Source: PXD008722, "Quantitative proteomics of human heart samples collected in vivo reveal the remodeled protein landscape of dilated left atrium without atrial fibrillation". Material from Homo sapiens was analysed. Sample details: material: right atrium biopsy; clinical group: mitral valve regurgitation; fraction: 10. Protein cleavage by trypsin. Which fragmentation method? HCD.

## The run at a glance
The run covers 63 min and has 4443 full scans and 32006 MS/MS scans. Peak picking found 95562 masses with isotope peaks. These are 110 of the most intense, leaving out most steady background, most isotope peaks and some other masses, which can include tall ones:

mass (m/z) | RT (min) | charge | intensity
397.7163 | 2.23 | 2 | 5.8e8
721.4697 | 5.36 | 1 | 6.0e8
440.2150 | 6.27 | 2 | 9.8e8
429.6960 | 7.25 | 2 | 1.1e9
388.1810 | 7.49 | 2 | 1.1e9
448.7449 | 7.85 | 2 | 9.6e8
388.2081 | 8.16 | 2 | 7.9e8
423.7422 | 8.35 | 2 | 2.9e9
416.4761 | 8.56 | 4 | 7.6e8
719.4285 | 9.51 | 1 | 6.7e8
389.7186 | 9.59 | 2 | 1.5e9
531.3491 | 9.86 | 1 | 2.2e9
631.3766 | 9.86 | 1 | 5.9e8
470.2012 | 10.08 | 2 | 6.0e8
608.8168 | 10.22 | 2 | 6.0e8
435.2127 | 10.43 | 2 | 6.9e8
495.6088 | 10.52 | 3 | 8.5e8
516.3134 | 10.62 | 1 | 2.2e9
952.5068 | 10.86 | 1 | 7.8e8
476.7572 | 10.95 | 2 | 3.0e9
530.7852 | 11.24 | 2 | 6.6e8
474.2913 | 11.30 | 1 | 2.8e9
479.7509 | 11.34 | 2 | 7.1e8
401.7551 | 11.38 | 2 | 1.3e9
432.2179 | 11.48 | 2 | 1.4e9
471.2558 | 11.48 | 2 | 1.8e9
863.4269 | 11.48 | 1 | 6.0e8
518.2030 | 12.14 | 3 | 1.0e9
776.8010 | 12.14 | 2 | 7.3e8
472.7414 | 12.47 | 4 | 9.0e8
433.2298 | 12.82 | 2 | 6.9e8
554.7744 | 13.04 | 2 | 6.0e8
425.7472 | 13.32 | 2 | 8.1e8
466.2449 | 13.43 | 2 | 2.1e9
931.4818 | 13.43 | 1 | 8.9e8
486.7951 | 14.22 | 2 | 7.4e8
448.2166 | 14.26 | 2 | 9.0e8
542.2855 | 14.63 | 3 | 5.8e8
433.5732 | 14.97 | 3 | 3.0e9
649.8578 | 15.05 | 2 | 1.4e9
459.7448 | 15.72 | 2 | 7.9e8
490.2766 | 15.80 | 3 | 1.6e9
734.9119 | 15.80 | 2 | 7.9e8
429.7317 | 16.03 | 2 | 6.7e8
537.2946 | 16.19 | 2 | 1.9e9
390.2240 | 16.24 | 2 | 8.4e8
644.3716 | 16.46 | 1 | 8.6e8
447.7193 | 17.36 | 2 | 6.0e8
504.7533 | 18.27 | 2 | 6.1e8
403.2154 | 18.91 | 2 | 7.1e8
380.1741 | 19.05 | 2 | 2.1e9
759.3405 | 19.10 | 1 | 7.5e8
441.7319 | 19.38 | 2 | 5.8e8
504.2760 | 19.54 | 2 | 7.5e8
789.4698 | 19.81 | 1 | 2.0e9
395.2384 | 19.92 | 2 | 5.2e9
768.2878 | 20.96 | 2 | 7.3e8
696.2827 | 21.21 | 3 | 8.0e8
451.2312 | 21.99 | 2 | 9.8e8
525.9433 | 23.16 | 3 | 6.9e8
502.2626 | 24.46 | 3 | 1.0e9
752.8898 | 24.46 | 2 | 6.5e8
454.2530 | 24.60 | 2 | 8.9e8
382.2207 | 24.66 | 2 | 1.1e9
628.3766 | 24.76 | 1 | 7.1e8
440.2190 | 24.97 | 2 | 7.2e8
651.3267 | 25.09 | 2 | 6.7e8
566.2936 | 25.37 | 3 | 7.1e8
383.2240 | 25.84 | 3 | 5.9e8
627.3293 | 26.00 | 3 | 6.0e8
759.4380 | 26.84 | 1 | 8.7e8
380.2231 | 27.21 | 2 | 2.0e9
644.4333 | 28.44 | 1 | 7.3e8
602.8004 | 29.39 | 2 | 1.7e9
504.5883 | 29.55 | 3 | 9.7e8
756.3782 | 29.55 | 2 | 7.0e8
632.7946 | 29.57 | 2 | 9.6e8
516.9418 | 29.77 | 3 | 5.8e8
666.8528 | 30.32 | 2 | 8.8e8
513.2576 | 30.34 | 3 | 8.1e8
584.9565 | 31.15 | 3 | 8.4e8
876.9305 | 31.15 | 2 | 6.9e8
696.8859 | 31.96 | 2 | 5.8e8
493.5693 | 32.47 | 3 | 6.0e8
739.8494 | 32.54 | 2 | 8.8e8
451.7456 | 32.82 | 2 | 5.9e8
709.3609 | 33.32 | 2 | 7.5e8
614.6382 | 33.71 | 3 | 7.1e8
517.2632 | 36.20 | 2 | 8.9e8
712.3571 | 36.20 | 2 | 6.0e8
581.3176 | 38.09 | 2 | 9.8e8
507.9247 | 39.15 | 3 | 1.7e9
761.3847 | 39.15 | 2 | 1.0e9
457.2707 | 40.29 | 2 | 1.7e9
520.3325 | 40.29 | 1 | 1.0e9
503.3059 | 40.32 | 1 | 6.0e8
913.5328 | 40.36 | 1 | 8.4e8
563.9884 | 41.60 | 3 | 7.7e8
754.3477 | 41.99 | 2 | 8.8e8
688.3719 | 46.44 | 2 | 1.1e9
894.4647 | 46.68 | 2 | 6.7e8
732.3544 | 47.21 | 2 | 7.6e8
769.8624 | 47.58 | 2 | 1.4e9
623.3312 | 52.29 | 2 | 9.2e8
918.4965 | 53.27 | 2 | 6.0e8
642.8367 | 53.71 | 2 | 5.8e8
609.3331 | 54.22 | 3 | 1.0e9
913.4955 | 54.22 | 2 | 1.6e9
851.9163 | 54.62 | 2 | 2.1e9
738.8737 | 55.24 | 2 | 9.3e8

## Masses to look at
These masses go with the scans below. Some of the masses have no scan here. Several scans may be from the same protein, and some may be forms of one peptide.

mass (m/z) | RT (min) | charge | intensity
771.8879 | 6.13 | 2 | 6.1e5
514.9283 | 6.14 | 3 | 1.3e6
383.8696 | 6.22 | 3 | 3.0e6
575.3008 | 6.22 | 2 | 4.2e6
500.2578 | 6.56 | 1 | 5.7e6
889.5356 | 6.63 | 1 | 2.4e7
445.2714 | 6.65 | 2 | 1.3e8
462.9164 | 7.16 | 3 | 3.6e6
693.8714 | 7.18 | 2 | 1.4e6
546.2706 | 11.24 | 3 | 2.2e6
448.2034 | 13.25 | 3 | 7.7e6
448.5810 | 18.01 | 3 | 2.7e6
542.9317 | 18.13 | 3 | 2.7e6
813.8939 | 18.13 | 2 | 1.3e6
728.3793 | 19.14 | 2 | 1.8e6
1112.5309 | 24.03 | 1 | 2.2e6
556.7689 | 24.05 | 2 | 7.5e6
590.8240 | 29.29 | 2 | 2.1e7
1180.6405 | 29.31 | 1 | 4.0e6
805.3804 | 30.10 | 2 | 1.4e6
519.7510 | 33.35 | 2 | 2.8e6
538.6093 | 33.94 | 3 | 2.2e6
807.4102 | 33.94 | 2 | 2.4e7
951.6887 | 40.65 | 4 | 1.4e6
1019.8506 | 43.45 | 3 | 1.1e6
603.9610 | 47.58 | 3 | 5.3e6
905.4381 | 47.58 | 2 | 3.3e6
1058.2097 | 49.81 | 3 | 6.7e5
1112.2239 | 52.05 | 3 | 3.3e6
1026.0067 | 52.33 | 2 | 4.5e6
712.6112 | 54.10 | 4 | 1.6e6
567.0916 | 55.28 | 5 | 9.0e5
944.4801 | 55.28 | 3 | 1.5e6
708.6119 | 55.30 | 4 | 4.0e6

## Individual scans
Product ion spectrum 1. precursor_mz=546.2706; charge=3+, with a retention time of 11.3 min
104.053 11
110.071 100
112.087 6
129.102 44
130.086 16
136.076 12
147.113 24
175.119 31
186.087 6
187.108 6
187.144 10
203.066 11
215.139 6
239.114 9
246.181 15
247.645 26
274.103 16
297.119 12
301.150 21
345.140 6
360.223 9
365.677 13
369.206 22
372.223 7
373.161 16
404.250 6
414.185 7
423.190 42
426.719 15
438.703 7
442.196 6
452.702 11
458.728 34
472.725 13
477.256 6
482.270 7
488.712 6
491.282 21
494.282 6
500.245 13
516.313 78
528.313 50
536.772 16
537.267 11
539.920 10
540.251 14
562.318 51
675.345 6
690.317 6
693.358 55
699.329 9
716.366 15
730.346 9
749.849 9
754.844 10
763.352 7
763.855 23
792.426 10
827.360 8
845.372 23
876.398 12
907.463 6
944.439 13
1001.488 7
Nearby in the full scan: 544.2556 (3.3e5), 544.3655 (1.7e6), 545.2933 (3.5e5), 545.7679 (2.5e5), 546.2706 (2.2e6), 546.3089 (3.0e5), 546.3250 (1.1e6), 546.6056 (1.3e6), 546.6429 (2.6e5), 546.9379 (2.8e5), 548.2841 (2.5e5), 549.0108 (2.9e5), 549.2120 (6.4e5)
Assignment: SNRKEDDVMASGTVK [99%]
From: Filamin-A-interacting protein 1 (FILIP1, Q7Z7B0)
Explained peaks: 147.113 is y1, 246.181 is y2, 404.250 is y4, 491.282 is y5, 562.318 is y6, 693.358 is y7, 792.426 is y8, 730.346 is b6, 365.677 is b6++, 845.372 is b7, 423.190 is b7++, 944.439 is b8, 472.725 is b8++, 129.102 is y1-H2O, 130.086 is y1-NH3, 675.345 is y7-H2O, 827.360 is b7-H2O, 414.185 is b7-H2O++, 104.053 is M immonium, 112.087 is R-NH3 immonium

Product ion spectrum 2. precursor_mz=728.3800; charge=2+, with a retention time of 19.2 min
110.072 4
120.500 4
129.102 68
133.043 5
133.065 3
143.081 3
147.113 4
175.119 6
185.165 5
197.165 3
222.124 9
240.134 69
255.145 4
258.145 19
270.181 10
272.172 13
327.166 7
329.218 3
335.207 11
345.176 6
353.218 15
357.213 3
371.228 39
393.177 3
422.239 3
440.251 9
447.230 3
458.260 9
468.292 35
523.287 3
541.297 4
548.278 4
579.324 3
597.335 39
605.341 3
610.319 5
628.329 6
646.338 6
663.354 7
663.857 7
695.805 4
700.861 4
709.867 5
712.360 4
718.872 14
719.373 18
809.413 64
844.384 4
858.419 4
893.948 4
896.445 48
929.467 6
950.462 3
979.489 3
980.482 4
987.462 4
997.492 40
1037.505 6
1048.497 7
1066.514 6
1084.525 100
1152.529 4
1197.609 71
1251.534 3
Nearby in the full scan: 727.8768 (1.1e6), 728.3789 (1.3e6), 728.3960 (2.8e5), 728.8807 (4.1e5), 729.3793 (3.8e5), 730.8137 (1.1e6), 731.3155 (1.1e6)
Assignment: EKLSTSPDEPVPR via the M+1 peak [99%]
From: Long-chain fatty acid transport protein 6 (SLC27A6, Q9Y2P4)
Explained peaks: 175.119 is y1, 272.172 is y2, 468.292 is y4, 597.335 is y5, 712.360 is y6, 809.413 is y7, 896.445 is y8, 997.492 is y9, 1197.609 is y11, 663.354 is y12++, 258.145 is b2, 371.228 is b3, 458.260 is b4, 646.338 is b6, 858.419 is b8, 987.462 is b9, 255.145 is y2-NH3, 579.324 is y5-H2O, 979.489 is y9-H2O, 240.134 is b2-H2O, 353.218 is b3-H2O, 440.251 is b4-H2O, 541.297 is b5-H2O, 628.329 is b6-H2O, 718.872 is precursor-H2O++, 329.218 is internal KLS, 663.857 is y12++ 13C, 719.373 is precursor-H2O++ 13C

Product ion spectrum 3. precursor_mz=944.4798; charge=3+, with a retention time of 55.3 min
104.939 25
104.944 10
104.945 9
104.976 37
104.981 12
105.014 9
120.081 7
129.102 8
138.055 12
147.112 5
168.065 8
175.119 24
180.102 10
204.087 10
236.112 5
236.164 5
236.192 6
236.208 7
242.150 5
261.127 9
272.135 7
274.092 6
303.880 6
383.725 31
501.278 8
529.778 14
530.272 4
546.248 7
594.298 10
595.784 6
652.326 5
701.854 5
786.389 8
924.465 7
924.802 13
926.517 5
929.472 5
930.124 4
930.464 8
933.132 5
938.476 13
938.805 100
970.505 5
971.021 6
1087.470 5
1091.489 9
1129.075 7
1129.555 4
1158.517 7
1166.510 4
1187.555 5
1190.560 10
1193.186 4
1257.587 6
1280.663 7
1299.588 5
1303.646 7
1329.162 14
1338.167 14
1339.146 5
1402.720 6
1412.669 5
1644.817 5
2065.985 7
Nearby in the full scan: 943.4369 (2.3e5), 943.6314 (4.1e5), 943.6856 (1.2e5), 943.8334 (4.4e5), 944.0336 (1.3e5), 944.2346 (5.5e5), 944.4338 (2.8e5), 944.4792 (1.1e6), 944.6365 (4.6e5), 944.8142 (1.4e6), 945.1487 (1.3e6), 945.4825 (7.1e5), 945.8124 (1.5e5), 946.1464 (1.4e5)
Assignment: RDGFVMGEGAAVLVLEEYEHAVQRR [99%]
From: 3-oxoacyl-[acyl-carrier-protein] synthase, mitochondrial (OXSM, Q9NWU1)
Explained peaks: 175.119 is y1, 383.725 is y6++, 529.778 is y8++, 594.298 is y9++, 1129.075 is y20++, 1280.663 is y23++, 1338.167 is y24++, 272.135 is b2, 1091.489 is b11, 546.248 is b11++, 1190.560 is b12, 595.784 is b12++, 1303.646 is b13, 652.326 is b13++, 1402.720 is b14, 701.854 is b14++, 2065.985 is b19, 1329.162 is b24++, 938.476 is precursor-H2O+++, 938.805 is precursor-NH3+++, 242.150 is internal AAV, 120.081 is F immonium

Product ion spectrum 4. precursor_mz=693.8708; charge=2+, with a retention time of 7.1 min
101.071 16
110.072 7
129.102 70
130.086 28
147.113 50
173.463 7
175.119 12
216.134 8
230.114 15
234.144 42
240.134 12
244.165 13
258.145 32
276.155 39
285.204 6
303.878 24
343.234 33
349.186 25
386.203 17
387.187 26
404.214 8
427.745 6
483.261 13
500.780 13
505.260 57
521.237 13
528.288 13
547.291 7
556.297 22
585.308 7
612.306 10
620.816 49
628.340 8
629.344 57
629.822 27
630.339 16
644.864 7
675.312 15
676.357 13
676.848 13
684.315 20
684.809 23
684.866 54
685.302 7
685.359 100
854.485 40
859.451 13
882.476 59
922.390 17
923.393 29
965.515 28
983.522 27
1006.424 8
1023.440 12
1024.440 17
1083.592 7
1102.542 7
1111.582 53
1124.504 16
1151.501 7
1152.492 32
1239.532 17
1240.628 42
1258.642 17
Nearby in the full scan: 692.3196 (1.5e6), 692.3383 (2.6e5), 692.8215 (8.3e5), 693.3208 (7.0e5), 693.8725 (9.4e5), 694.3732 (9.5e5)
Assignment: KRENGPSITQEK [99%]
From: Filamin-A-interacting protein 1 (FILIP1, Q7Z7B0)
Explained peaks: 147.113 is y1, 276.155 is y2, 404.214 is y3, 505.260 is y4, 859.451 is y8, 1102.542 is y10, 1258.642 is y11, 629.822 is y11++, 285.204 is b2, 528.288 is b4, 585.308 is b5, 882.476 is b8, 983.522 is b9, 1111.582 is b10, 556.297 is b10++, 1240.628 is b11, 620.816 is b11++, 129.102 is y1-H2O, 130.086 is y1-NH3, 258.145 is y2-H2O, 386.203 is y3-H2O, 387.187 is y3-NH3, 965.515 is b9-H2O, 483.261 is b9-H2O++, 547.291 is b10-H2O++, 612.306 is b11-NH3++, 854.485 is a8, 1083.592 is a10, 684.866 is precursor-H2O++, 685.359 is precursor-NH3++, 230.114 is internal TQ, 101.071 is Q immonium

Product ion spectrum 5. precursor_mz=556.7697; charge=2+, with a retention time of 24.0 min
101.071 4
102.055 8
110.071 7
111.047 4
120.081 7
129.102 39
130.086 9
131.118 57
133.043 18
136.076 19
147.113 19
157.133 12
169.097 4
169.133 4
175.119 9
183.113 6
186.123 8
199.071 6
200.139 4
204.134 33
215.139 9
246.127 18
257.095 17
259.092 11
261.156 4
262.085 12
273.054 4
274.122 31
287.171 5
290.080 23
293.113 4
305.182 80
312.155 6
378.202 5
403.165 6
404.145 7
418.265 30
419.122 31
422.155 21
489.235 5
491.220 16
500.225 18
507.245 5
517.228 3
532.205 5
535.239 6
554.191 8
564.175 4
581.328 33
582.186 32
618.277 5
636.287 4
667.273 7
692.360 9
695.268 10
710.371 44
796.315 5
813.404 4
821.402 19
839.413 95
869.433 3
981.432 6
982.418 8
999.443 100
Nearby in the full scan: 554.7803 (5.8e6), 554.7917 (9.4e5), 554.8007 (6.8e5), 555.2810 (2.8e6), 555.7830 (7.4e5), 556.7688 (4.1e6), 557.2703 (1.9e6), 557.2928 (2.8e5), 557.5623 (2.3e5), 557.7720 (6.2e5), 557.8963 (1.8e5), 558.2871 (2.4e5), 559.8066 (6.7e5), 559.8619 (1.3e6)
Assignment: IC[Carbamidomethyl]EEYITGK [99%]
From: Protein unc-45 homolog B (UNC45B, Q8IWX7)
Explained peaks: 147.113 is y1, 204.134 is y2, 305.182 is y3, 418.265 is y4, 581.328 is y5, 710.371 is y6, 839.413 is y7, 999.443 is y8, 500.225 is y8++, 274.122 is b2, 403.165 is b3, 532.205 is b4, 695.268 is b5, 129.102 is y1-H2O, 130.086 is y1-NH3, 186.123 is y2-H2O, 287.171 is y3-H2O, 692.360 is y6-H2O, 821.402 is y7-H2O, 981.432 is y8-H2O, 982.418 is y8-NH3, 491.220 is y8-H2O++, 246.127 is a2, 667.273 is a5, 215.139 is internal IT, 259.092 is internal EE, 262.085 is internal C[Carbamidomethyl]E-CO, 290.080 is internal C[Carbamidomethyl]E, 293.113 is internal EY, 378.202 is internal YIT, 404.145 is internal EEY-H2O, 419.122 is internal C[Carbamidomethyl]EE, 422.155 is internal EEY, 507.245 is internal EYIT, 535.239 is internal EEYI, 582.186 is internal C[Carbamidomethyl]EEY, 102.055 is E immonium, 133.043 is C(cam) immonium, 136.076 is Y immonium

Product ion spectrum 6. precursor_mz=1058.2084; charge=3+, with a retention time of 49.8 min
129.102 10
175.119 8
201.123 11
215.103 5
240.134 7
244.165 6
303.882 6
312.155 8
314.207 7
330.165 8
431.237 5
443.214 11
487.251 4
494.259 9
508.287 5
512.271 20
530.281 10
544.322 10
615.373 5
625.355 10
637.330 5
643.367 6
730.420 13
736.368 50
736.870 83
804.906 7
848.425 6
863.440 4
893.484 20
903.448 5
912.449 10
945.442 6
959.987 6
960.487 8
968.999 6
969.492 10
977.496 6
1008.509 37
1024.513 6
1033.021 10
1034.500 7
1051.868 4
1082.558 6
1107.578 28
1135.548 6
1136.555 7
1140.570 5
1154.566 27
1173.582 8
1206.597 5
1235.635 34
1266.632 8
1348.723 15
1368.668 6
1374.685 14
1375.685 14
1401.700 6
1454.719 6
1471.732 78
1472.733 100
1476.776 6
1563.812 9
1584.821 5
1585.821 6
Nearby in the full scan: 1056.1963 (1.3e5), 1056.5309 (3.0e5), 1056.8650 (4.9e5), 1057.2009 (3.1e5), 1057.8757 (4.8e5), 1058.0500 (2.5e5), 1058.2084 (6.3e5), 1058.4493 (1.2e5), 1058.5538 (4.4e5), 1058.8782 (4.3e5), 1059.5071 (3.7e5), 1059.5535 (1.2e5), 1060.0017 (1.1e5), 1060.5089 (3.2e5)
Assignment: EKIHELMNKEDQLSQLQVDYSVLQQR via the M+1 peak [99%]
From: Filamin-A-interacting protein 1 (FILIP1, Q7Z7B0)
Explained peaks: 175.119 is y1, 431.237 is y3, 544.322 is y4, 730.420 is y6, 893.484 is y7, 1008.509 is y8, 1107.578 is y9, 1235.635 is y10, 1348.723 is y11, 1476.776 is y12, 1563.812 is y13, 960.487 is y16++, 508.287 is b4, 637.330 is b5, 804.906 is b13++, 848.425 is b14++, 912.449 is b15++, 968.999 is b16++, 1033.021 is b17++, 1082.558 is b18++, 240.134 is b2-H2O, 863.440 is b7-H2O, 903.448 is b15-H2O++, 959.987 is b16-H2O++, 1024.513 is b17-NH3++, 1051.868 is precursor-H2O+++, 969.492 is b16++ 13C

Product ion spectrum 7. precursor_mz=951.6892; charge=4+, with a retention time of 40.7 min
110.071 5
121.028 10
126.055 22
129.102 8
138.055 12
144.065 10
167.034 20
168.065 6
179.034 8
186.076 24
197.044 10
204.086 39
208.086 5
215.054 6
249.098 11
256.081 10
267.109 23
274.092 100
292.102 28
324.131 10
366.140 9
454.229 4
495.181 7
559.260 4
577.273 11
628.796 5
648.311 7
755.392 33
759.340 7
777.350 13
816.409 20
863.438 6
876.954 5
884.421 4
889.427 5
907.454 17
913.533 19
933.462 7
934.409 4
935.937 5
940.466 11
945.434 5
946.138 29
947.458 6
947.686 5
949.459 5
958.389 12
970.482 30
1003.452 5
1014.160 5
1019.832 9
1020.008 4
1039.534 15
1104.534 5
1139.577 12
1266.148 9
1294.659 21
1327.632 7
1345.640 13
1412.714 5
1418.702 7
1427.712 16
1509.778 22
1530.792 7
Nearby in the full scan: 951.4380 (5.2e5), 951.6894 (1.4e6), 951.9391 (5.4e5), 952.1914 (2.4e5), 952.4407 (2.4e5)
Assignment: none found

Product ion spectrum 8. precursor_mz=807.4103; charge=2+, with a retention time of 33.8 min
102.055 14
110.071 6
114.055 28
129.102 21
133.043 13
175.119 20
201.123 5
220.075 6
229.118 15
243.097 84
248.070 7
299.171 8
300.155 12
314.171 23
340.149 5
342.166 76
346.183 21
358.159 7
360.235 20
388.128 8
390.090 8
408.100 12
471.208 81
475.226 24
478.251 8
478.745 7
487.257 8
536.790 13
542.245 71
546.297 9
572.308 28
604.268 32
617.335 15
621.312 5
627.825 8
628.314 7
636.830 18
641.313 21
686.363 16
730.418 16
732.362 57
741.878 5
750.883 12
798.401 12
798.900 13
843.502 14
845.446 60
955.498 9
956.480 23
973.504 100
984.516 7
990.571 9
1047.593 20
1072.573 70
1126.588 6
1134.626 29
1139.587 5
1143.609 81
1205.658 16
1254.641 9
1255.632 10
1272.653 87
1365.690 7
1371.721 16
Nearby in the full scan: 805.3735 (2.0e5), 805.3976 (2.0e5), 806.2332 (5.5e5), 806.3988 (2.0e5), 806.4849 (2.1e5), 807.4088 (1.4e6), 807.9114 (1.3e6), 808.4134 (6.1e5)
Assignment: [Acetyl]-AEVEAVQLKEEGNR [99%]
From: Protein unc-45 homolog B (UNC45B, Q8IWX7)
Explained peaks: 175.119 is y1, 346.183 is y3, 475.226 is y4, 604.268 is y5, 732.362 is y6, 845.446 is y7, 973.504 is y8, 487.257 is y8++, 1072.573 is y9, 536.790 is y9++, 1143.609 is y10, 572.308 is y10++, 1272.653 is y11, 636.830 is y11++, 1371.721 is y12, 686.363 is y12++, 750.883 is y13++, 114.055 is b1, 243.097 is b2, 342.166 is b3, 471.208 is b4, 542.245 is b5, 641.313 is b6, 1139.587 is b10, 955.498 is y8-H2O, 956.480 is y8-NH3, 478.251 is y8-H2O++, 478.745 is y8-NH3++, 1126.588 is y10-NH3, 1254.641 is y11-H2O, 1255.632 is y11-NH3, 627.825 is y11-H2O++, 628.314 is y11-NH3++, 741.878 is y13-H2O++, 314.171 is a3, 798.401 is precursor-H2O++, 798.900 is precursor-NH3++, 201.123 is internal EV-CO, 229.118 is internal EV, 299.171 is internal AVQ, 300.155 is internal VEA, 340.149 is internal EVE-H2O, 358.159 is internal EVE, 102.055 is E immonium
Probably mixed in: C[Carbamidomethyl]SC[Carbamidomethyl]ASGFLLAADGKR (2+, m/z 806.88): 248.070 is b2, 360.235 is y3, 408.100 is b3, 546.297 is y5, 617.335 is y6, 730.418 is y7, 843.502 is y8, 990.571 is y9, 1047.593 is y10, 1134.626 is y11, 1205.658 is y12, 1365.690 is y13

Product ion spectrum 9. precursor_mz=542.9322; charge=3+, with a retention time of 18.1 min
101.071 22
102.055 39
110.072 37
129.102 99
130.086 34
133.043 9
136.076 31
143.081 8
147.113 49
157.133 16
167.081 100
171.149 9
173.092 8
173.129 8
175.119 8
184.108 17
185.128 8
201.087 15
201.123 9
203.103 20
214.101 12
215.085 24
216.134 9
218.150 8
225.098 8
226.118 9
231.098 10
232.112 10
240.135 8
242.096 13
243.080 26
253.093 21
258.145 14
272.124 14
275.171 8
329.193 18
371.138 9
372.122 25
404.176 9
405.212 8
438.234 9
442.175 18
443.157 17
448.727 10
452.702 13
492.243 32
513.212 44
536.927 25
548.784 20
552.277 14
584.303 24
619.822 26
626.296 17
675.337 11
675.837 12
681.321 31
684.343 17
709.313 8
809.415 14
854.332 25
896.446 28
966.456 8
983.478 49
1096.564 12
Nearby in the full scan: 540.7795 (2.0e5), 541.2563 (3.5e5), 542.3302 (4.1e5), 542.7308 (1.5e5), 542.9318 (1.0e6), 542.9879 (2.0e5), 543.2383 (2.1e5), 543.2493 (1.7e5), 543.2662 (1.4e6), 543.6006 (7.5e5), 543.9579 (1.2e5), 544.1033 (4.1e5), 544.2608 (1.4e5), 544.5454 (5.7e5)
Assignment: QMEAALSSKENYQK [99%]
From: Mitochondrial peptide methionine sulfoxide reductase (MSRA, Q9UJ68)
Explained peaks: 147.113 is y1, 275.171 is y2, 438.234 is y3, 552.277 is y4, 681.321 is y5, 809.415 is y6, 405.212 is y6++, 896.446 is y7, 448.727 is y7++, 983.478 is y8, 492.243 is y8++, 1096.564 is y9, 548.784 is y9++, 584.303 is y10++, 619.822 is y11++, 684.343 is y12++, 129.102 is y1-H2O, 130.086 is y1-NH3, 258.145 is y2-NH3, 966.456 is y8-NH3, 675.337 is y12-H2O++, 242.096 is b2-H2O, 243.080 is b2-NH3, 371.138 is b3-H2O, 372.122 is b3-NH3, 442.175 is b4-H2O, 443.157 is b4-NH3, 513.212 is b5-H2O, 626.296 is b6-H2O, 101.071 is a1, 232.112 is a2, 536.927 is precursor-H2O+++, 143.081 is internal AA, 157.133 is internal AL-CO, 173.092 is internal EA-CO, 173.129 is internal LS-CO, 185.128 is internal AL, 201.087 is internal EA, 201.123 is internal LS, 216.134 is internal SK, 272.124 is internal EAA, 102.055 is E immonium, 136.076 is Y immonium, 675.837 is y12-H2O++ 13C

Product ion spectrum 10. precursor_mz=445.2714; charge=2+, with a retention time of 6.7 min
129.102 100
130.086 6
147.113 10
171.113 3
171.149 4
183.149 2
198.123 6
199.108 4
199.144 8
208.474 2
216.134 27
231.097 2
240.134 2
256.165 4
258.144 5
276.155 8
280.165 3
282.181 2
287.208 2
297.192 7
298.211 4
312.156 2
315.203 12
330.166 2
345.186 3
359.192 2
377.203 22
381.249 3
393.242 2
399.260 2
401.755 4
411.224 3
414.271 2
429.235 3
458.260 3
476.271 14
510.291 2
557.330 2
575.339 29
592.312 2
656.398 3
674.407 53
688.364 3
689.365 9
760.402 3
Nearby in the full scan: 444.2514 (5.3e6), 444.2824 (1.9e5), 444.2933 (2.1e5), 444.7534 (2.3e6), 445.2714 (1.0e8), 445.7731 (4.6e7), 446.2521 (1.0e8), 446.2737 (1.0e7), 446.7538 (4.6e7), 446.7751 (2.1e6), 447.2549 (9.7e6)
Assignment: SKVVVTEK [99%]
From: Nucleosome assembly protein 1-like 4 (NAP1L4, Q99733)
Explained peaks: 147.113 is y1, 276.155 is y2, 377.203 is y3, 476.271 is y4, 575.339 is y5, 674.407 is y6, 401.755 is y7++, 216.134 is b2, 315.203 is b3, 414.271 is b4, 129.102 is y1-H2O, 130.086 is y1-NH3, 258.144 is y2-H2O, 359.192 is y3-H2O, 458.260 is y4-H2O, 557.330 is y5-H2O, 656.398 is y6-H2O, 393.242 is y7-NH3++, 198.123 is b2-H2O, 199.108 is b2-NH3, 297.192 is b3-H2O, 287.208 is a3, 171.149 is internal VV-CO, 199.144 is internal VV, 231.097 is internal TE, 298.211 is internal VVV, 312.156 is internal VTE-H2O, 330.166 is internal VTE, 399.260 is internal VVVT, 429.235 is internal VVTE

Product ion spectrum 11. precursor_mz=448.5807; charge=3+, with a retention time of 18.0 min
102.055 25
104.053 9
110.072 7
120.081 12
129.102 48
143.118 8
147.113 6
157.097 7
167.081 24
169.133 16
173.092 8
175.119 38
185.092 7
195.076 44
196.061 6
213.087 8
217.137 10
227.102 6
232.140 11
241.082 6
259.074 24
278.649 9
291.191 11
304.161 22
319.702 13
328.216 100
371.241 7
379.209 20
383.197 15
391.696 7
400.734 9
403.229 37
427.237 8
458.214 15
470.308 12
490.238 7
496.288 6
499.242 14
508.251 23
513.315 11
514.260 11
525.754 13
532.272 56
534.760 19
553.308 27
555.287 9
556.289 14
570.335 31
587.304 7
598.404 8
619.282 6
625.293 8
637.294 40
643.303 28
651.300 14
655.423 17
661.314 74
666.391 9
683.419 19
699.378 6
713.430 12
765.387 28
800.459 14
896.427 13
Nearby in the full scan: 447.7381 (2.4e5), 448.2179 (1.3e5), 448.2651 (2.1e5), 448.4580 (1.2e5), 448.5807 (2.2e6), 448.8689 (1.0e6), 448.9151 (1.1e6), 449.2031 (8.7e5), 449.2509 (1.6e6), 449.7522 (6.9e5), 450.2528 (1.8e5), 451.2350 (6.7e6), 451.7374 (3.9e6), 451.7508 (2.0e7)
Assignment: KRLDGIEEVER [99%]
From: Filamin-A-interacting protein 1 (FILIP1, Q7Z7B0)
Explained peaks: 175.119 is y1, 304.161 is y2, 403.229 is y3, 532.272 is y4, 661.314 is y5, 513.315 is b4, 570.335 is b5, 683.419 is b6, 514.260 is y4-H2O, 643.303 is y5-H2O, 496.288 is b4-NH3, 553.308 is b5-NH3, 666.391 is b6-NH3, 655.423 is a6, 102.055 is E immonium
Probably mixed in: EM[Oxidation]ATMKEEFGR (3+, m/z 448.87): 232.140 is y2, 379.209 is y3, 508.251 is y4, 637.294 is y5, 765.387 is y6, 896.427 is y7

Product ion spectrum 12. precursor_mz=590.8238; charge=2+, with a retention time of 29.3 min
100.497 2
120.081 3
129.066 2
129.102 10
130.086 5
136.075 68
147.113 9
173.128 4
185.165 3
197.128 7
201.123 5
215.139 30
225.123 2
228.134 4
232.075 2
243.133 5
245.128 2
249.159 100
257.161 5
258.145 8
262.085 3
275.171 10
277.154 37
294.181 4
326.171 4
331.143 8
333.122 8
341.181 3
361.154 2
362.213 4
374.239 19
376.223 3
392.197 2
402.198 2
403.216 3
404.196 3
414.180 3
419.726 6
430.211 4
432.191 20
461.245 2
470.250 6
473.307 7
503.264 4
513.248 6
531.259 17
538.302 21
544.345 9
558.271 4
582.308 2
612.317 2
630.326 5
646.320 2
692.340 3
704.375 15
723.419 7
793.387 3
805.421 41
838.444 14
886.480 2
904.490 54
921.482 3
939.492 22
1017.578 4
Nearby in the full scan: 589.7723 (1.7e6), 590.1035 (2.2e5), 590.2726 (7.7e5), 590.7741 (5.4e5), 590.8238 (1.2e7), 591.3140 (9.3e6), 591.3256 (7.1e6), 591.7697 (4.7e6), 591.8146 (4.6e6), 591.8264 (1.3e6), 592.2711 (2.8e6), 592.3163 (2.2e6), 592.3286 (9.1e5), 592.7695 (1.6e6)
Assignment: YIVTC[Carbamidomethyl]AVVQK [99%]
From: Dynein light chain Tctex-type 3 (DYNLT3, P51808)
Explained peaks: 147.113 is y1, 275.171 is y2, 374.239 is y3, 473.307 is y4, 544.345 is y5, 704.375 is y6, 805.421 is y7, 403.216 is y7++, 904.490 is y8, 1017.578 is y9, 277.154 is b2, 376.223 is b3, 129.102 is y1-H2O, 130.086 is y1-NH3, 257.161 is y2-H2O, 258.145 is y2-NH3, 886.480 is y8-H2O, 249.159 is a2, 582.308 is precursor-NH3++, 173.128 is internal VT-CO, 201.123 is internal VT, 228.134 is internal VQ, 232.075 is internal C[Carbamidomethyl]A, 262.085 is internal TC[Carbamidomethyl], 331.143 is internal C[Carbamidomethyl]AV, 333.122 is internal TC[Carbamidomethyl]A, 361.154 is internal VTC[Carbamidomethyl], 430.211 is internal C[Carbamidomethyl]AVV, 432.191 is internal VTC[Carbamidomethyl]A, 136.075 is Y immonium

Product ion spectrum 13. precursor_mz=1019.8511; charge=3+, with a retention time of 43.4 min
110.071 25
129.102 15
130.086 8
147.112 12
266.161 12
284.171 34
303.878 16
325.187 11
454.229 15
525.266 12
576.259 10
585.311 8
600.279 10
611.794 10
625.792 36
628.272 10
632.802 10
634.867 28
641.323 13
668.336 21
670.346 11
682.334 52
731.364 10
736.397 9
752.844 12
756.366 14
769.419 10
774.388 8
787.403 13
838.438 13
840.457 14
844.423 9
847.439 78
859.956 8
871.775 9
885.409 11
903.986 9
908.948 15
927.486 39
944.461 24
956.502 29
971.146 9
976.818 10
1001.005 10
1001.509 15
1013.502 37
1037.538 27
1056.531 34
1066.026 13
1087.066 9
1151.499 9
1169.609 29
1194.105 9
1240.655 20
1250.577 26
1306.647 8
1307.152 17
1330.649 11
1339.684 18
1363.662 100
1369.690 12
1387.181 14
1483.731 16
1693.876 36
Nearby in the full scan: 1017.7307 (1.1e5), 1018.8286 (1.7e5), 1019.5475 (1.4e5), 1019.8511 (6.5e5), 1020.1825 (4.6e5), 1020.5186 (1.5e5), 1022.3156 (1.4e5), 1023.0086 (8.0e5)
Assignment: VFDEHKEHEVIPLNEALESAKDEIHK via the M+1 peak [99%]
From: Fibronectin type III and SPRY domain-containing protein 2 (FSD2, A1L4K1)
Explained peaks: 147.112 is y1, 284.171 is y2, 641.323 is y5, 769.419 is y6, 840.457 is y7, 927.486 is y8, 1056.531 is y9, 1169.609 is y10, 585.311 is y10++, 1240.655 is y11, 1369.690 is y12, 1483.731 is y13, 1693.876 is y15, 847.439 is y15++, 903.986 is y16++, 628.272 is b5, 756.366 is b6, 885.409 is b7, 1151.499 is b9, 576.259 is b9++, 1250.577 is b10, 625.792 is b10++, 1363.662 is b11, 682.334 is b11++, 787.403 is b13++, 844.423 is b14++, 908.948 is b15++, 944.461 is b16++, 1001.005 is b17++, 1330.649 is b23++, 1387.181 is b24++, 129.102 is y1-H2O, 130.086 is y1-NH3, 266.161 is y2-H2O, 838.438 is y15-H2O++, 600.279 is a5, 1013.502 is precursor-H2O+++, 325.187 is internal PLN, 454.229 is internal PLNE, 525.266 is internal PLNEA, 110.071 is H immonium, 1001.509 is b17++ 13C

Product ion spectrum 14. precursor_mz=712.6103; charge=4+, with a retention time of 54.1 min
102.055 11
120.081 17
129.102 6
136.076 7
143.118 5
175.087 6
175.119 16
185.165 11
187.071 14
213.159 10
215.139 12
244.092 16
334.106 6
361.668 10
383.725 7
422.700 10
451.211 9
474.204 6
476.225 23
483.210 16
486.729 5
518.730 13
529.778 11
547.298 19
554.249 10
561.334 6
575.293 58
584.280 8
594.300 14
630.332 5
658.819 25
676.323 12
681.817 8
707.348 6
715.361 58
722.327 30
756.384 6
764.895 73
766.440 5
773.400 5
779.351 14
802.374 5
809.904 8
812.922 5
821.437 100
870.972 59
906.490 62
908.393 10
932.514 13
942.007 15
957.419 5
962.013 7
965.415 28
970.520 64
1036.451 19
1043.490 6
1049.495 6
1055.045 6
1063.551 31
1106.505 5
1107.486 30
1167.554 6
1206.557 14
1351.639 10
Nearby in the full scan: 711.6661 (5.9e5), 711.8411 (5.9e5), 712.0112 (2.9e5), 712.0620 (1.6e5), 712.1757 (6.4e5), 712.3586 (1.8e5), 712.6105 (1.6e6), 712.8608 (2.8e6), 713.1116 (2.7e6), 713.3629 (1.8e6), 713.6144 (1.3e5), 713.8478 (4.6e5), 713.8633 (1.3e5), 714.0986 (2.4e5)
Against scan 3, the neutral mass is about 15.99 Da heavier. Recurring here: scan 3's y1, y6++, y8++ and y9++. Moved by the same mass, divided by the ion's charge: scan 3's b11 to 1107.486, b11++ to 554.249, b12 to 1206.557.
Assignment: RDGFVM[Oxidation]GEGAAVLVLEEYEHAVQRR [99%]
From: 3-oxoacyl-[acyl-carrier-protein] synthase, mitochondrial (OXSM, Q9NWU1)
Explained peaks: 175.119 is y1, 766.440 is y6, 383.725 is y6++, 529.778 is y8++, 594.300 is y9++, 658.819 is y10++, 715.361 is y11++, 764.895 is y12++, 821.437 is y13++, 870.972 is y14++, 906.490 is y15++, 942.007 is y16++, 970.520 is y17++, 1063.551 is y19++, 476.225 is b4, 575.293 is b5, 722.327 is b6, 361.668 is b6++, 779.351 is b7, 908.393 is b8, 965.415 is b9, 483.210 is b9++, 1036.451 is b10, 518.730 is b10++, 1107.486 is b11, 554.249 is b11++, 1206.557 is b12, 756.384 is y12-NH3++, 812.922 is y13-NH3++, 962.013 is y17-NH3++, 1055.045 is y19-NH3++, 474.204 is b9-H2O++, 1043.490 is b11-CH4SO, 547.298 is a5, 185.165 is internal VL-CO, 187.071 is internal GE, 213.159 is internal VL, 244.092 is internal GEG, 334.106 is internal M[Oxidation]GE, 102.055 is E immonium, 120.081 is F immonium, 136.076 is Y immonium

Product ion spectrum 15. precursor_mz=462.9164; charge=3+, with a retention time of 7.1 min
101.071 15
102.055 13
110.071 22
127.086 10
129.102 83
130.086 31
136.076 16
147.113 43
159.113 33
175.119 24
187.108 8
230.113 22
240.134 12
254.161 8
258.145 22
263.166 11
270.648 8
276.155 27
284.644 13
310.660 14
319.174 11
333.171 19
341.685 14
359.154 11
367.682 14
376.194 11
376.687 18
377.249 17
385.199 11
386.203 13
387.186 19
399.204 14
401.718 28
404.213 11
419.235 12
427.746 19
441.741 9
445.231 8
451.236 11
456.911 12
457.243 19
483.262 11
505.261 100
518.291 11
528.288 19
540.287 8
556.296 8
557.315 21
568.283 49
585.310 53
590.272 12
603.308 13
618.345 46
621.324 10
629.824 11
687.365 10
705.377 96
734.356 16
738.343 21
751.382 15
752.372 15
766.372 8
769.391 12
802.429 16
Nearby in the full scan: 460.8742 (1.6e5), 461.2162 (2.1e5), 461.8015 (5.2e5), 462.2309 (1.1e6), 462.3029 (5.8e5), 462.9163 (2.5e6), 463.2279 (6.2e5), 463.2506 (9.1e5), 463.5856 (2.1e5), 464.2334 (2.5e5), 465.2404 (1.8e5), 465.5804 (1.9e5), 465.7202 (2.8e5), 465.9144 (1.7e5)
Same neutral mass as scan 4, in a different charge state and at about the same time. Recurring here: that scan's b4, b5, b10++, y1, y2, y3, y4 and y11++.
Assignment: KRENGPSITQEK [99%]
From: Filamin-A-interacting protein 1 (FILIP1, Q7Z7B0)
Explained peaks: 147.113 is y1, 276.155 is y2, 404.213 is y3, 505.261 is y4, 618.345 is y5, 705.377 is y6, 802.429 is y7, 401.718 is y7++, 629.824 is y11++, 528.288 is b4, 585.310 is b5, 341.685 is b6++, 769.391 is b7, 385.199 is b7++, 441.741 is b8++, 556.296 is b10++, 129.102 is y1-H2O, 130.086 is y1-NH3, 258.145 is y2-H2O, 386.203 is y3-H2O, 387.186 is y3-NH3, 687.365 is y6-H2O, 568.283 is b5-NH3, 284.644 is b5-NH3++, 333.171 is b6-NH3++, 751.382 is b7-H2O, 752.372 is b7-NH3, 376.194 is b7-H2O++, 376.687 is b7-NH3++, 483.262 is b9-H2O++, 557.315 is a5, 456.911 is precursor-H2O+++, 457.243 is precursor-NH3+++, 230.113 is internal TQ, 359.154 is internal TQE, 101.071 is Q immonium, 102.055 is E immonium

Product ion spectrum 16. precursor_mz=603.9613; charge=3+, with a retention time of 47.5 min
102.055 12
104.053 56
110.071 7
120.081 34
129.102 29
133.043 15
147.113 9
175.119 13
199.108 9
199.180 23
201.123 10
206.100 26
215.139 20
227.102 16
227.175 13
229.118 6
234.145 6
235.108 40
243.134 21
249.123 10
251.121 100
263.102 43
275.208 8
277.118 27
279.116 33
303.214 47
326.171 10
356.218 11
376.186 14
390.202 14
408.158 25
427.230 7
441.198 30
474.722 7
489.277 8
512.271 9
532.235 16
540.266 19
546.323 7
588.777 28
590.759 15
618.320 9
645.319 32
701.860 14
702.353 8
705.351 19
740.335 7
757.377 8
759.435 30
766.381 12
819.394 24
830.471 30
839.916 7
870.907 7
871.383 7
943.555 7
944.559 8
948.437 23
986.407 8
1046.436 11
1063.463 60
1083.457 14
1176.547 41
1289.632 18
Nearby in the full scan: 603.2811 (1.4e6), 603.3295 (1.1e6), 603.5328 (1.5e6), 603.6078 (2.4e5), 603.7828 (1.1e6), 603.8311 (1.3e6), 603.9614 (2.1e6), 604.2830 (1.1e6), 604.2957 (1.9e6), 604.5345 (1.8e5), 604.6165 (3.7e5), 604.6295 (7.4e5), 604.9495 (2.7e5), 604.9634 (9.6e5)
Assignment: MFEILLDENSEADKR [99%]
From: Protein unc-45 homolog B (UNC45B, Q8IWX7)
Explained peaks: 175.119 is y1, 303.214 is y2, 489.277 is y4, 618.320 is y5, 705.351 is y6, 819.394 is y7, 948.437 is y8, 474.722 is y8++, 1063.463 is y9, 532.235 is y9++, 1176.547 is y10, 588.777 is y10++, 1289.632 is y11, 645.319 is y11++, 701.860 is y12++, 766.381 is y13++, 839.916 is y14++, 279.116 is b2, 408.158 is b3, 1046.436 is y9-NH3, 757.377 is y13-H2O++, 251.121 is a2, 199.180 is internal IL-CO, 201.123 is internal LD-CO, 215.139 is internal EI-CO, 227.175 is internal IL, 229.118 is internal LD, 243.134 is internal EI, 249.123 is internal FE-CO, 277.118 is internal FE, 356.218 is internal EIL, 390.202 is internal FEI, 102.055 is E immonium, 104.053 is M immonium, 120.081 is F immonium
Probably mixed in: DFLAGGVAAAVSK (2+, m/z 603.33): 147.113 is y1, 234.145 is y2, 263.102 is b2, 376.186 is b3, 546.323 is y6, 759.435 is y9, 830.471 is y10, 943.555 is y11

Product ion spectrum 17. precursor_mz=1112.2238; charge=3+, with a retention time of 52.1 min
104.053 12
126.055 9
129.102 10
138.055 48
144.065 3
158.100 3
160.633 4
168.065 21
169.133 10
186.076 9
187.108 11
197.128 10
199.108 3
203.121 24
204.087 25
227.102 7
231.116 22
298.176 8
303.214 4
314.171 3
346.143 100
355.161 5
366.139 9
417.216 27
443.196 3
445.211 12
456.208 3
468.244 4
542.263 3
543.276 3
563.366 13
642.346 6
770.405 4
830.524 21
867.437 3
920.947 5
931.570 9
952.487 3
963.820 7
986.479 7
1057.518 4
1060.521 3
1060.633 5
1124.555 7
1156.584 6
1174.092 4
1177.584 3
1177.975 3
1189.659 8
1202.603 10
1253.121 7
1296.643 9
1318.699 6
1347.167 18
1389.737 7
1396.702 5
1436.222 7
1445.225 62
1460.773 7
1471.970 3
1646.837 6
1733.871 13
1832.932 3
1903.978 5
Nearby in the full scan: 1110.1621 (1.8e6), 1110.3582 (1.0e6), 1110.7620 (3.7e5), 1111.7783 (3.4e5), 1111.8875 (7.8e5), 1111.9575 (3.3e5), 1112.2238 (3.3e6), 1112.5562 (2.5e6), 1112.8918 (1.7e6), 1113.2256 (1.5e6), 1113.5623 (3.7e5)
Assignment: MVDVPVTSTGVQTDAVSGEAAEEETPAVFIRK via the M+1 peak [99%]
From: Filamin-A-interacting protein 1 (FILIP1, Q7Z7B0)
Explained peaks: 303.214 is y2, 563.366 is y4, 830.524 is y7, 931.570 is y8, 1189.659 is y10, 1318.699 is y11, 1389.737 is y12, 1460.773 is y13, 1646.837 is y15, 1733.871 is y16, 867.437 is y16++, 1832.932 is y17, 1903.978 is y18, 952.487 is y18++, 1060.521 is y20++, 1124.555 is y21++, 1174.092 is y22++, 1202.603 is y23++, 1253.121 is y24++, 1296.643 is y25++, 1347.167 is y26++, 1396.702 is y27++, 1445.225 is y28++, 231.116 is b2, 346.143 is b3, 445.211 is b4, 542.263 is b5, 129.102 is y1-H2O, 1436.222 is y28-H2O++, 203.121 is a2, 417.216 is a4, 169.133 is internal VP-CO, 187.108 is internal VS, 197.128 is internal VP, 199.108 is internal TP, 298.176 is internal PVT, 314.171 is internal VDV, 543.276 is internal PVTSTG, 104.053 is M immonium

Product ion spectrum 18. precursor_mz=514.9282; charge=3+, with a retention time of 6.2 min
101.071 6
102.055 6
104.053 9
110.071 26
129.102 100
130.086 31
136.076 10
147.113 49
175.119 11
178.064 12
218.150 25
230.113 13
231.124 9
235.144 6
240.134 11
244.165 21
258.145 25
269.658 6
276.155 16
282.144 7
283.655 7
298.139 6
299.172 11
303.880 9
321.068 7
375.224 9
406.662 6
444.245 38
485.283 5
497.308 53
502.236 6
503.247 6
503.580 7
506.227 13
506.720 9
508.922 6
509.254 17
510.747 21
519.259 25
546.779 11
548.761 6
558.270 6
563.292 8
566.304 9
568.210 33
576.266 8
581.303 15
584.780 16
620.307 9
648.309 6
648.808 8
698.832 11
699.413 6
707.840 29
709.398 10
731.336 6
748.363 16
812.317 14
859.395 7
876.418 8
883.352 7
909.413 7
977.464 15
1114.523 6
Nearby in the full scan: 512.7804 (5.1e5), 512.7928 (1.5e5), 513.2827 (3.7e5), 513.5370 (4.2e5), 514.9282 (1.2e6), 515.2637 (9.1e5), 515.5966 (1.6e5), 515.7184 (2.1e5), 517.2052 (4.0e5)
Assignment: KTQAHTQQNMVEK [99%]
From: NEDD4-binding protein 1 (N4BP1, O75113)
Explained peaks: 147.113 is y1, 276.155 is y2, 375.224 is y3, 620.307 is y5, 748.363 is y6, 876.418 is y7, 977.464 is y8, 1114.523 is y9, 707.840 is y12++, 566.304 is b5, 283.655 is b5++, 519.259 is b9++, 584.780 is b10++, 698.832 is b12++, 129.102 is y1-H2O, 130.086 is y1-NH3, 258.145 is y2-H2O, 731.336 is y6-NH3, 859.395 is y7-NH3, 548.761 is y9-H2O++, 648.309 is y11-H2O++, 648.808 is y11-NH3++, 510.747 is b9-NH3++, 576.266 is b10-NH3++, 508.922 is precursor-H2O+++, 509.254 is precursor-NH3+++, 230.113 is internal TQ, 101.071 is Q immonium, 102.055 is E immonium, 104.053 is M immonium, 110.071 is H immonium

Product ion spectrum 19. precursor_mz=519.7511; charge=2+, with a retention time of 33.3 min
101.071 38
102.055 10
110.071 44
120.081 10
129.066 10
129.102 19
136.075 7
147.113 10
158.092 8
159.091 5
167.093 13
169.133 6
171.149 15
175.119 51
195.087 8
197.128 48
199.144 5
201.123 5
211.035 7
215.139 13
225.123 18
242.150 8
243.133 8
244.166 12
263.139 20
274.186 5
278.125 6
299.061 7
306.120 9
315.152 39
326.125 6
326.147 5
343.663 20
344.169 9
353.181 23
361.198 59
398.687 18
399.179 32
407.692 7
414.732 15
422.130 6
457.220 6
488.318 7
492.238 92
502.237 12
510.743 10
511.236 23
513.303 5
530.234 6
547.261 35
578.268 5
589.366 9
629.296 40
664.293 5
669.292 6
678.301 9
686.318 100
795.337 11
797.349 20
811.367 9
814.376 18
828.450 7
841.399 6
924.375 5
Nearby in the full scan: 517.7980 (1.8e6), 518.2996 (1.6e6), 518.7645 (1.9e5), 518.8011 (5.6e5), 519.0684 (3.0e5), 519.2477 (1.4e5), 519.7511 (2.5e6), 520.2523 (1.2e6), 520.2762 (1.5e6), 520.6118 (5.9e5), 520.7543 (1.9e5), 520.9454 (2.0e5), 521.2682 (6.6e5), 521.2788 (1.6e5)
Assignment: [Gln->pyro-Glu]-QLQGHMWR [99%]
From: Enolase-phosphatase E1 (ENOPH1, Q9UHY7)
Explained peaks: 175.119 is y1, 361.198 is y2, 492.238 is y3, 629.296 is y4, 315.152 is y4++, 686.318 is y5, 343.663 is y5++, 814.376 is y6, 407.692 is y6++, 225.123 is b2, 353.181 is b3, 547.261 is b5, 678.301 is b6, 158.092 is y1-NH3, 344.169 is y2-NH3, 669.292 is y5-NH3, 797.349 is y6-NH3, 399.179 is y6-NH3++, 530.234 is b5-NH3, 197.128 is a2, 510.743 is precursor-H2O++, 511.236 is precursor-NH3++, 167.093 is internal GH-CO, 195.087 is internal GH, 242.150 is internal LQ, 326.125 is internal GHM, 101.071 is Q immonium, 110.071 is H immonium, 159.091 is W immonium

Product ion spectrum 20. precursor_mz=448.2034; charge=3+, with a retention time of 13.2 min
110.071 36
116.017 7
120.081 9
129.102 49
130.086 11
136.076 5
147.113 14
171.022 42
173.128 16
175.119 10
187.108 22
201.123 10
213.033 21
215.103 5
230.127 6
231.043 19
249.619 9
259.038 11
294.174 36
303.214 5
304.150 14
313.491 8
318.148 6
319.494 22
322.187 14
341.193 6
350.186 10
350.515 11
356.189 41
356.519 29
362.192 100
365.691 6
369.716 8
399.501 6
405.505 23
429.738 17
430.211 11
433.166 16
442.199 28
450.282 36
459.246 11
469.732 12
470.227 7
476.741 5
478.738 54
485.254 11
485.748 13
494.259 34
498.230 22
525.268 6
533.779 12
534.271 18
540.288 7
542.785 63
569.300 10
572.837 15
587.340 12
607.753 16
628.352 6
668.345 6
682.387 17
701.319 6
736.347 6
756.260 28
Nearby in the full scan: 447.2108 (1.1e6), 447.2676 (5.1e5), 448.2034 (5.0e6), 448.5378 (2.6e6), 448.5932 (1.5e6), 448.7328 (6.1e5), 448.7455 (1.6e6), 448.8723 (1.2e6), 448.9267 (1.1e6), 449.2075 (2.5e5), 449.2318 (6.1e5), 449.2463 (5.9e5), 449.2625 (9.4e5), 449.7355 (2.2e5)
Assignment: C[Pyro-carbamidomethyl]DPERDHFRK [75%]
From: Protein unc-45 homolog B (UNC45B, Q8IWX7), if the peptide is right
Explained peaks: 147.113 is y1, 303.214 is y2, 450.282 is y3, 587.340 is y4, 294.174 is y4++, 429.738 is y6++, 494.259 is y7++, 542.785 is y8++, 362.192 is y8+++, 259.038 is b2, 756.260 is b6, 129.102 is y1-H2O, 130.086 is y1-NH3, 485.254 is y7-H2O++, 485.748 is y7-NH3++, 533.779 is y8-H2O++, 534.271 is y8-NH3++, 116.017 is a1, 231.043 is a2, 442.199 is precursor-H2O+++, 498.230 is internal DPER, 110.071 is H immonium, 120.081 is F immonium

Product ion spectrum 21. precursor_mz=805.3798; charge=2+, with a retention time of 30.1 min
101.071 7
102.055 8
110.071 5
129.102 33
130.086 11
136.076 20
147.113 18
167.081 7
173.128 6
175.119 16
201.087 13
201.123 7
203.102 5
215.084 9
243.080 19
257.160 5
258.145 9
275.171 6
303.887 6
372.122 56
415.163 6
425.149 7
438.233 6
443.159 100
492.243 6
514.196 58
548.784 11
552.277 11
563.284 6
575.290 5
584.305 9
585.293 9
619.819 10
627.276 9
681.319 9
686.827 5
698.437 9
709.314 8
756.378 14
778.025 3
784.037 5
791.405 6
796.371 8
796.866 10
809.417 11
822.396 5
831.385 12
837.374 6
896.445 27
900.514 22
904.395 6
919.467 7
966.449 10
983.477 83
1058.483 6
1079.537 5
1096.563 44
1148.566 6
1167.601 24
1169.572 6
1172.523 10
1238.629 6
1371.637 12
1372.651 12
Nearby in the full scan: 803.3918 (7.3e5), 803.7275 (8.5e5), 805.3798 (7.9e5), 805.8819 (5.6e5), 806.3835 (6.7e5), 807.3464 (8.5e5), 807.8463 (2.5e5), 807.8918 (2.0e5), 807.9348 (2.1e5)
Compared with scan 9, this peptide measures about 17.03 Da lighter. Shared peaks include that scan's y6, y7, y8, y8++, y9, y9++, y10++ and y11++.
Assignment: [Gln->pyro-Glu]-QMEAALSSKENYQK [99%]
From: Mitochondrial peptide methionine sulfoxide reductase (MSRA, Q9UJ68)
Explained peaks: 147.113 is y1, 275.171 is y2, 438.233 is y3, 552.277 is y4, 681.319 is y5, 809.417 is y6, 896.445 is y7, 983.477 is y8, 492.243 is y8++, 1096.563 is y9, 548.784 is y9++, 1167.601 is y10, 584.305 is y10++, 1238.629 is y11, 619.819 is y11++, 243.080 is b2, 372.122 is b3, 443.159 is b4, 514.196 is b5, 627.276 is b6, 1058.483 is b10, 1172.523 is b11, 129.102 is y1-H2O, 130.086 is y1-NH3, 257.160 is y2-H2O, 258.145 is y2-NH3, 791.405 is y6-H2O, 966.449 is y8-NH3, 1079.537 is y9-NH3, 425.149 is b4-H2O, 215.084 is a2, 415.163 is a4, 796.371 is precursor-H2O++, 796.866 is precursor-NH3++, 173.128 is internal LS-CO, 201.087 is internal EA, 201.123 is internal LS, 101.071 is Q immonium, 102.055 is E immonium, 136.076 is Y immonium

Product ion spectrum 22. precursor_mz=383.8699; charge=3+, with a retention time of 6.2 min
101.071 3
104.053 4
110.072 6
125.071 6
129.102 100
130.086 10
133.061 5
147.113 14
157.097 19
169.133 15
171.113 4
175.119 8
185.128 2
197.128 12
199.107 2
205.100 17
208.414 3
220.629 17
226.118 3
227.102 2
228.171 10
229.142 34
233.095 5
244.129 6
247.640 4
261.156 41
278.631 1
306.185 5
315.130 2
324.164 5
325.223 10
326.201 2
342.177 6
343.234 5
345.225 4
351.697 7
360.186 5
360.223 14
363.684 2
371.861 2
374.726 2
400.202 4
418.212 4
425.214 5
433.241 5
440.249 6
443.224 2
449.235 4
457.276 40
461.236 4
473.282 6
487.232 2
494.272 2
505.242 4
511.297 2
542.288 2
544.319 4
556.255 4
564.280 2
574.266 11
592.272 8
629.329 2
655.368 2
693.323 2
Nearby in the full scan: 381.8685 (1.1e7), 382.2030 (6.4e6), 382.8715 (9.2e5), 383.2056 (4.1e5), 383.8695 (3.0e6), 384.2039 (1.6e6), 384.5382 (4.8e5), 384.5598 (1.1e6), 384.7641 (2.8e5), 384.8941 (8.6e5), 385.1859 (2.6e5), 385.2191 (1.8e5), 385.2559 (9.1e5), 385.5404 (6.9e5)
Assignment: TMKGSSTPVKN [99%]
From: Dynactin subunit 6 (DCTN6, O00399)
Explained peaks: 133.061 is y1, 261.156 is y2, 360.223 is y3, 457.276 is y4, 229.142 is y4++, 233.095 is b2, 418.212 is b4, 505.242 is b5, 592.272 is b6, 693.323 is b7, 244.129 is y2-NH3, 440.249 is y4-NH3, 220.629 is y4-NH3++, 400.202 is b4-H2O, 487.232 is b5-H2O, 574.266 is b6-H2O, 205.100 is a2, 564.280 is a6, 169.133 is internal PV-CO, 171.113 is internal TP-CO, 197.128 is internal PV, 199.107 is internal TP, 228.171 is internal VK, 325.223 is internal PVK, 360.186 is internal KGSS, 104.053 is M immonium
Probably mixed in: KREPPAQAVR (3+, m/z 384.56): 175.119 is y1, 345.225 is y3, 473.282 is y4, 511.297 is b4, 544.319 is y5

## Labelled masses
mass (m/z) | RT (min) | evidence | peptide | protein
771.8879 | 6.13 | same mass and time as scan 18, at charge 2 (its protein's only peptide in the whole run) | KTQAHTQQNMVEK | N4BP1 (rests on one peptide)
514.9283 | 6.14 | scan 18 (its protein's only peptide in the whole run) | KTQAHTQQNMVEK | N4BP1 (rests on one peptide)
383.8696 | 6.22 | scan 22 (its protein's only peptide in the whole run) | TMKGSSTPVKN | DCTN6 (rests on one peptide)
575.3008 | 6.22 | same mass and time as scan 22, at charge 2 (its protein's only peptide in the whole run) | TMKGSSTPVKN | DCTN6 (rests on one peptide)
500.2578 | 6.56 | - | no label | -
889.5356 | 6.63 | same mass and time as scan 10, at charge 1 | SKVVVTEK | NAP1L4
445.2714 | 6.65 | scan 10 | SKVVVTEK | NAP1L4
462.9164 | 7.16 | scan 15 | KRENGPSITQEK | FILIP1
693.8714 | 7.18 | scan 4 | KRENGPSITQEK | FILIP1
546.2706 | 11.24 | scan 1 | SNRKEDDVMASGTVK | FILIP1
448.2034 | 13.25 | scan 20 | C[Pyro-carbamidomethyl]DPERDHFRK (uncertain) | UNC45B, if the peptide is right
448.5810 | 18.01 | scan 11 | KRLDGIEEVER | FILIP1
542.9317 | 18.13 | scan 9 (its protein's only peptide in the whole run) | QMEAALSSKENYQK | MSRA (rests on one peptide)
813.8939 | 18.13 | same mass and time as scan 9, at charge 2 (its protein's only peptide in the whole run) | QMEAALSSKENYQK | MSRA (rests on one peptide)
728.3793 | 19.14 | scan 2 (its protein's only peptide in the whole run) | EKLSTSPDEPVPR via the M+1 peak | SLC27A6 (rests on one peptide)
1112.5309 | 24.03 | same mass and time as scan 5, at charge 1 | IC[Carbamidomethyl]EEYITGK | UNC45B
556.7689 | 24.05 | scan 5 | IC[Carbamidomethyl]EEYITGK | UNC45B
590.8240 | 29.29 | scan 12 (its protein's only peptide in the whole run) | YIVTC[Carbamidomethyl]AVVQK | DYNLT3 (rests on one peptide)
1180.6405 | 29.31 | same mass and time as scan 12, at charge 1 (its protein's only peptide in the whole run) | YIVTC[Carbamidomethyl]AVVQK | DYNLT3 (rests on one peptide)
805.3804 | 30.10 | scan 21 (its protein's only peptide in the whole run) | [Gln->pyro-Glu]-QMEAALSSKENYQK | MSRA (rests on one peptide)
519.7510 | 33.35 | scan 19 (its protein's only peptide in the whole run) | [Gln->pyro-Glu]-QLQGHMWR | ENOPH1 (rests on one peptide)
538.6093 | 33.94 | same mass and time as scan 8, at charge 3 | [Acetyl]-AEVEAVQLKEEGNR | UNC45B
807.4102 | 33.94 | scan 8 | [Acetyl]-AEVEAVQLKEEGNR | UNC45B
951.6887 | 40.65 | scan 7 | no label | -
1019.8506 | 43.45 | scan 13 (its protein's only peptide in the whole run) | VFDEHKEHEVIPLNEALESAKDEIHK via the M+1 peak | FSD2 (rests on one peptide)
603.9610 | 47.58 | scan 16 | MFEILLDENSEADKR | UNC45B
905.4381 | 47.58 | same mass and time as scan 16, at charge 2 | MFEILLDENSEADKR | UNC45B
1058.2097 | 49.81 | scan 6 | EKIHELMNKEDQLSQLQVDYSVLQQR via the M+1 peak | FILIP1
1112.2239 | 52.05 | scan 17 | MVDVPVTSTGVQTDAVSGEAAEEETPAVFIRK via the M+1 peak | FILIP1
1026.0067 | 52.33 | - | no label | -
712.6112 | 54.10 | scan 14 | RDGFVM[Oxidation]GEGAAVLVLEEYEHAVQRR | OXSM
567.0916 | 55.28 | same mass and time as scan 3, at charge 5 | RDGFVMGEGAAVLVLEEYEHAVQRR | OXSM
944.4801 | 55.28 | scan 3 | RDGFVMGEGAAVLVLEEYEHAVQRR | OXSM
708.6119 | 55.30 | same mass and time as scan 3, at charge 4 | RDGFVMGEGAAVLVLEEYEHAVQRR | OXSM

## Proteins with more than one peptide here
- Scans 1, 4, 6, 11, 15 and 17: 5 peptides of Filamin-A-interacting protein 1 (FILIP1, Q7Z7B0). These scans cover residues 42-56, 598-608, 729-754, 795-826 and 875-886 of its 1213 residues.
- Scans 5, 8 and 16: 3 peptides of Protein unc-45 homolog B (UNC45B, Q8IWX7). These scans cover residues 2-15, 141-155 and 378-386 of its 931 residues. Scan 20 may belong here too.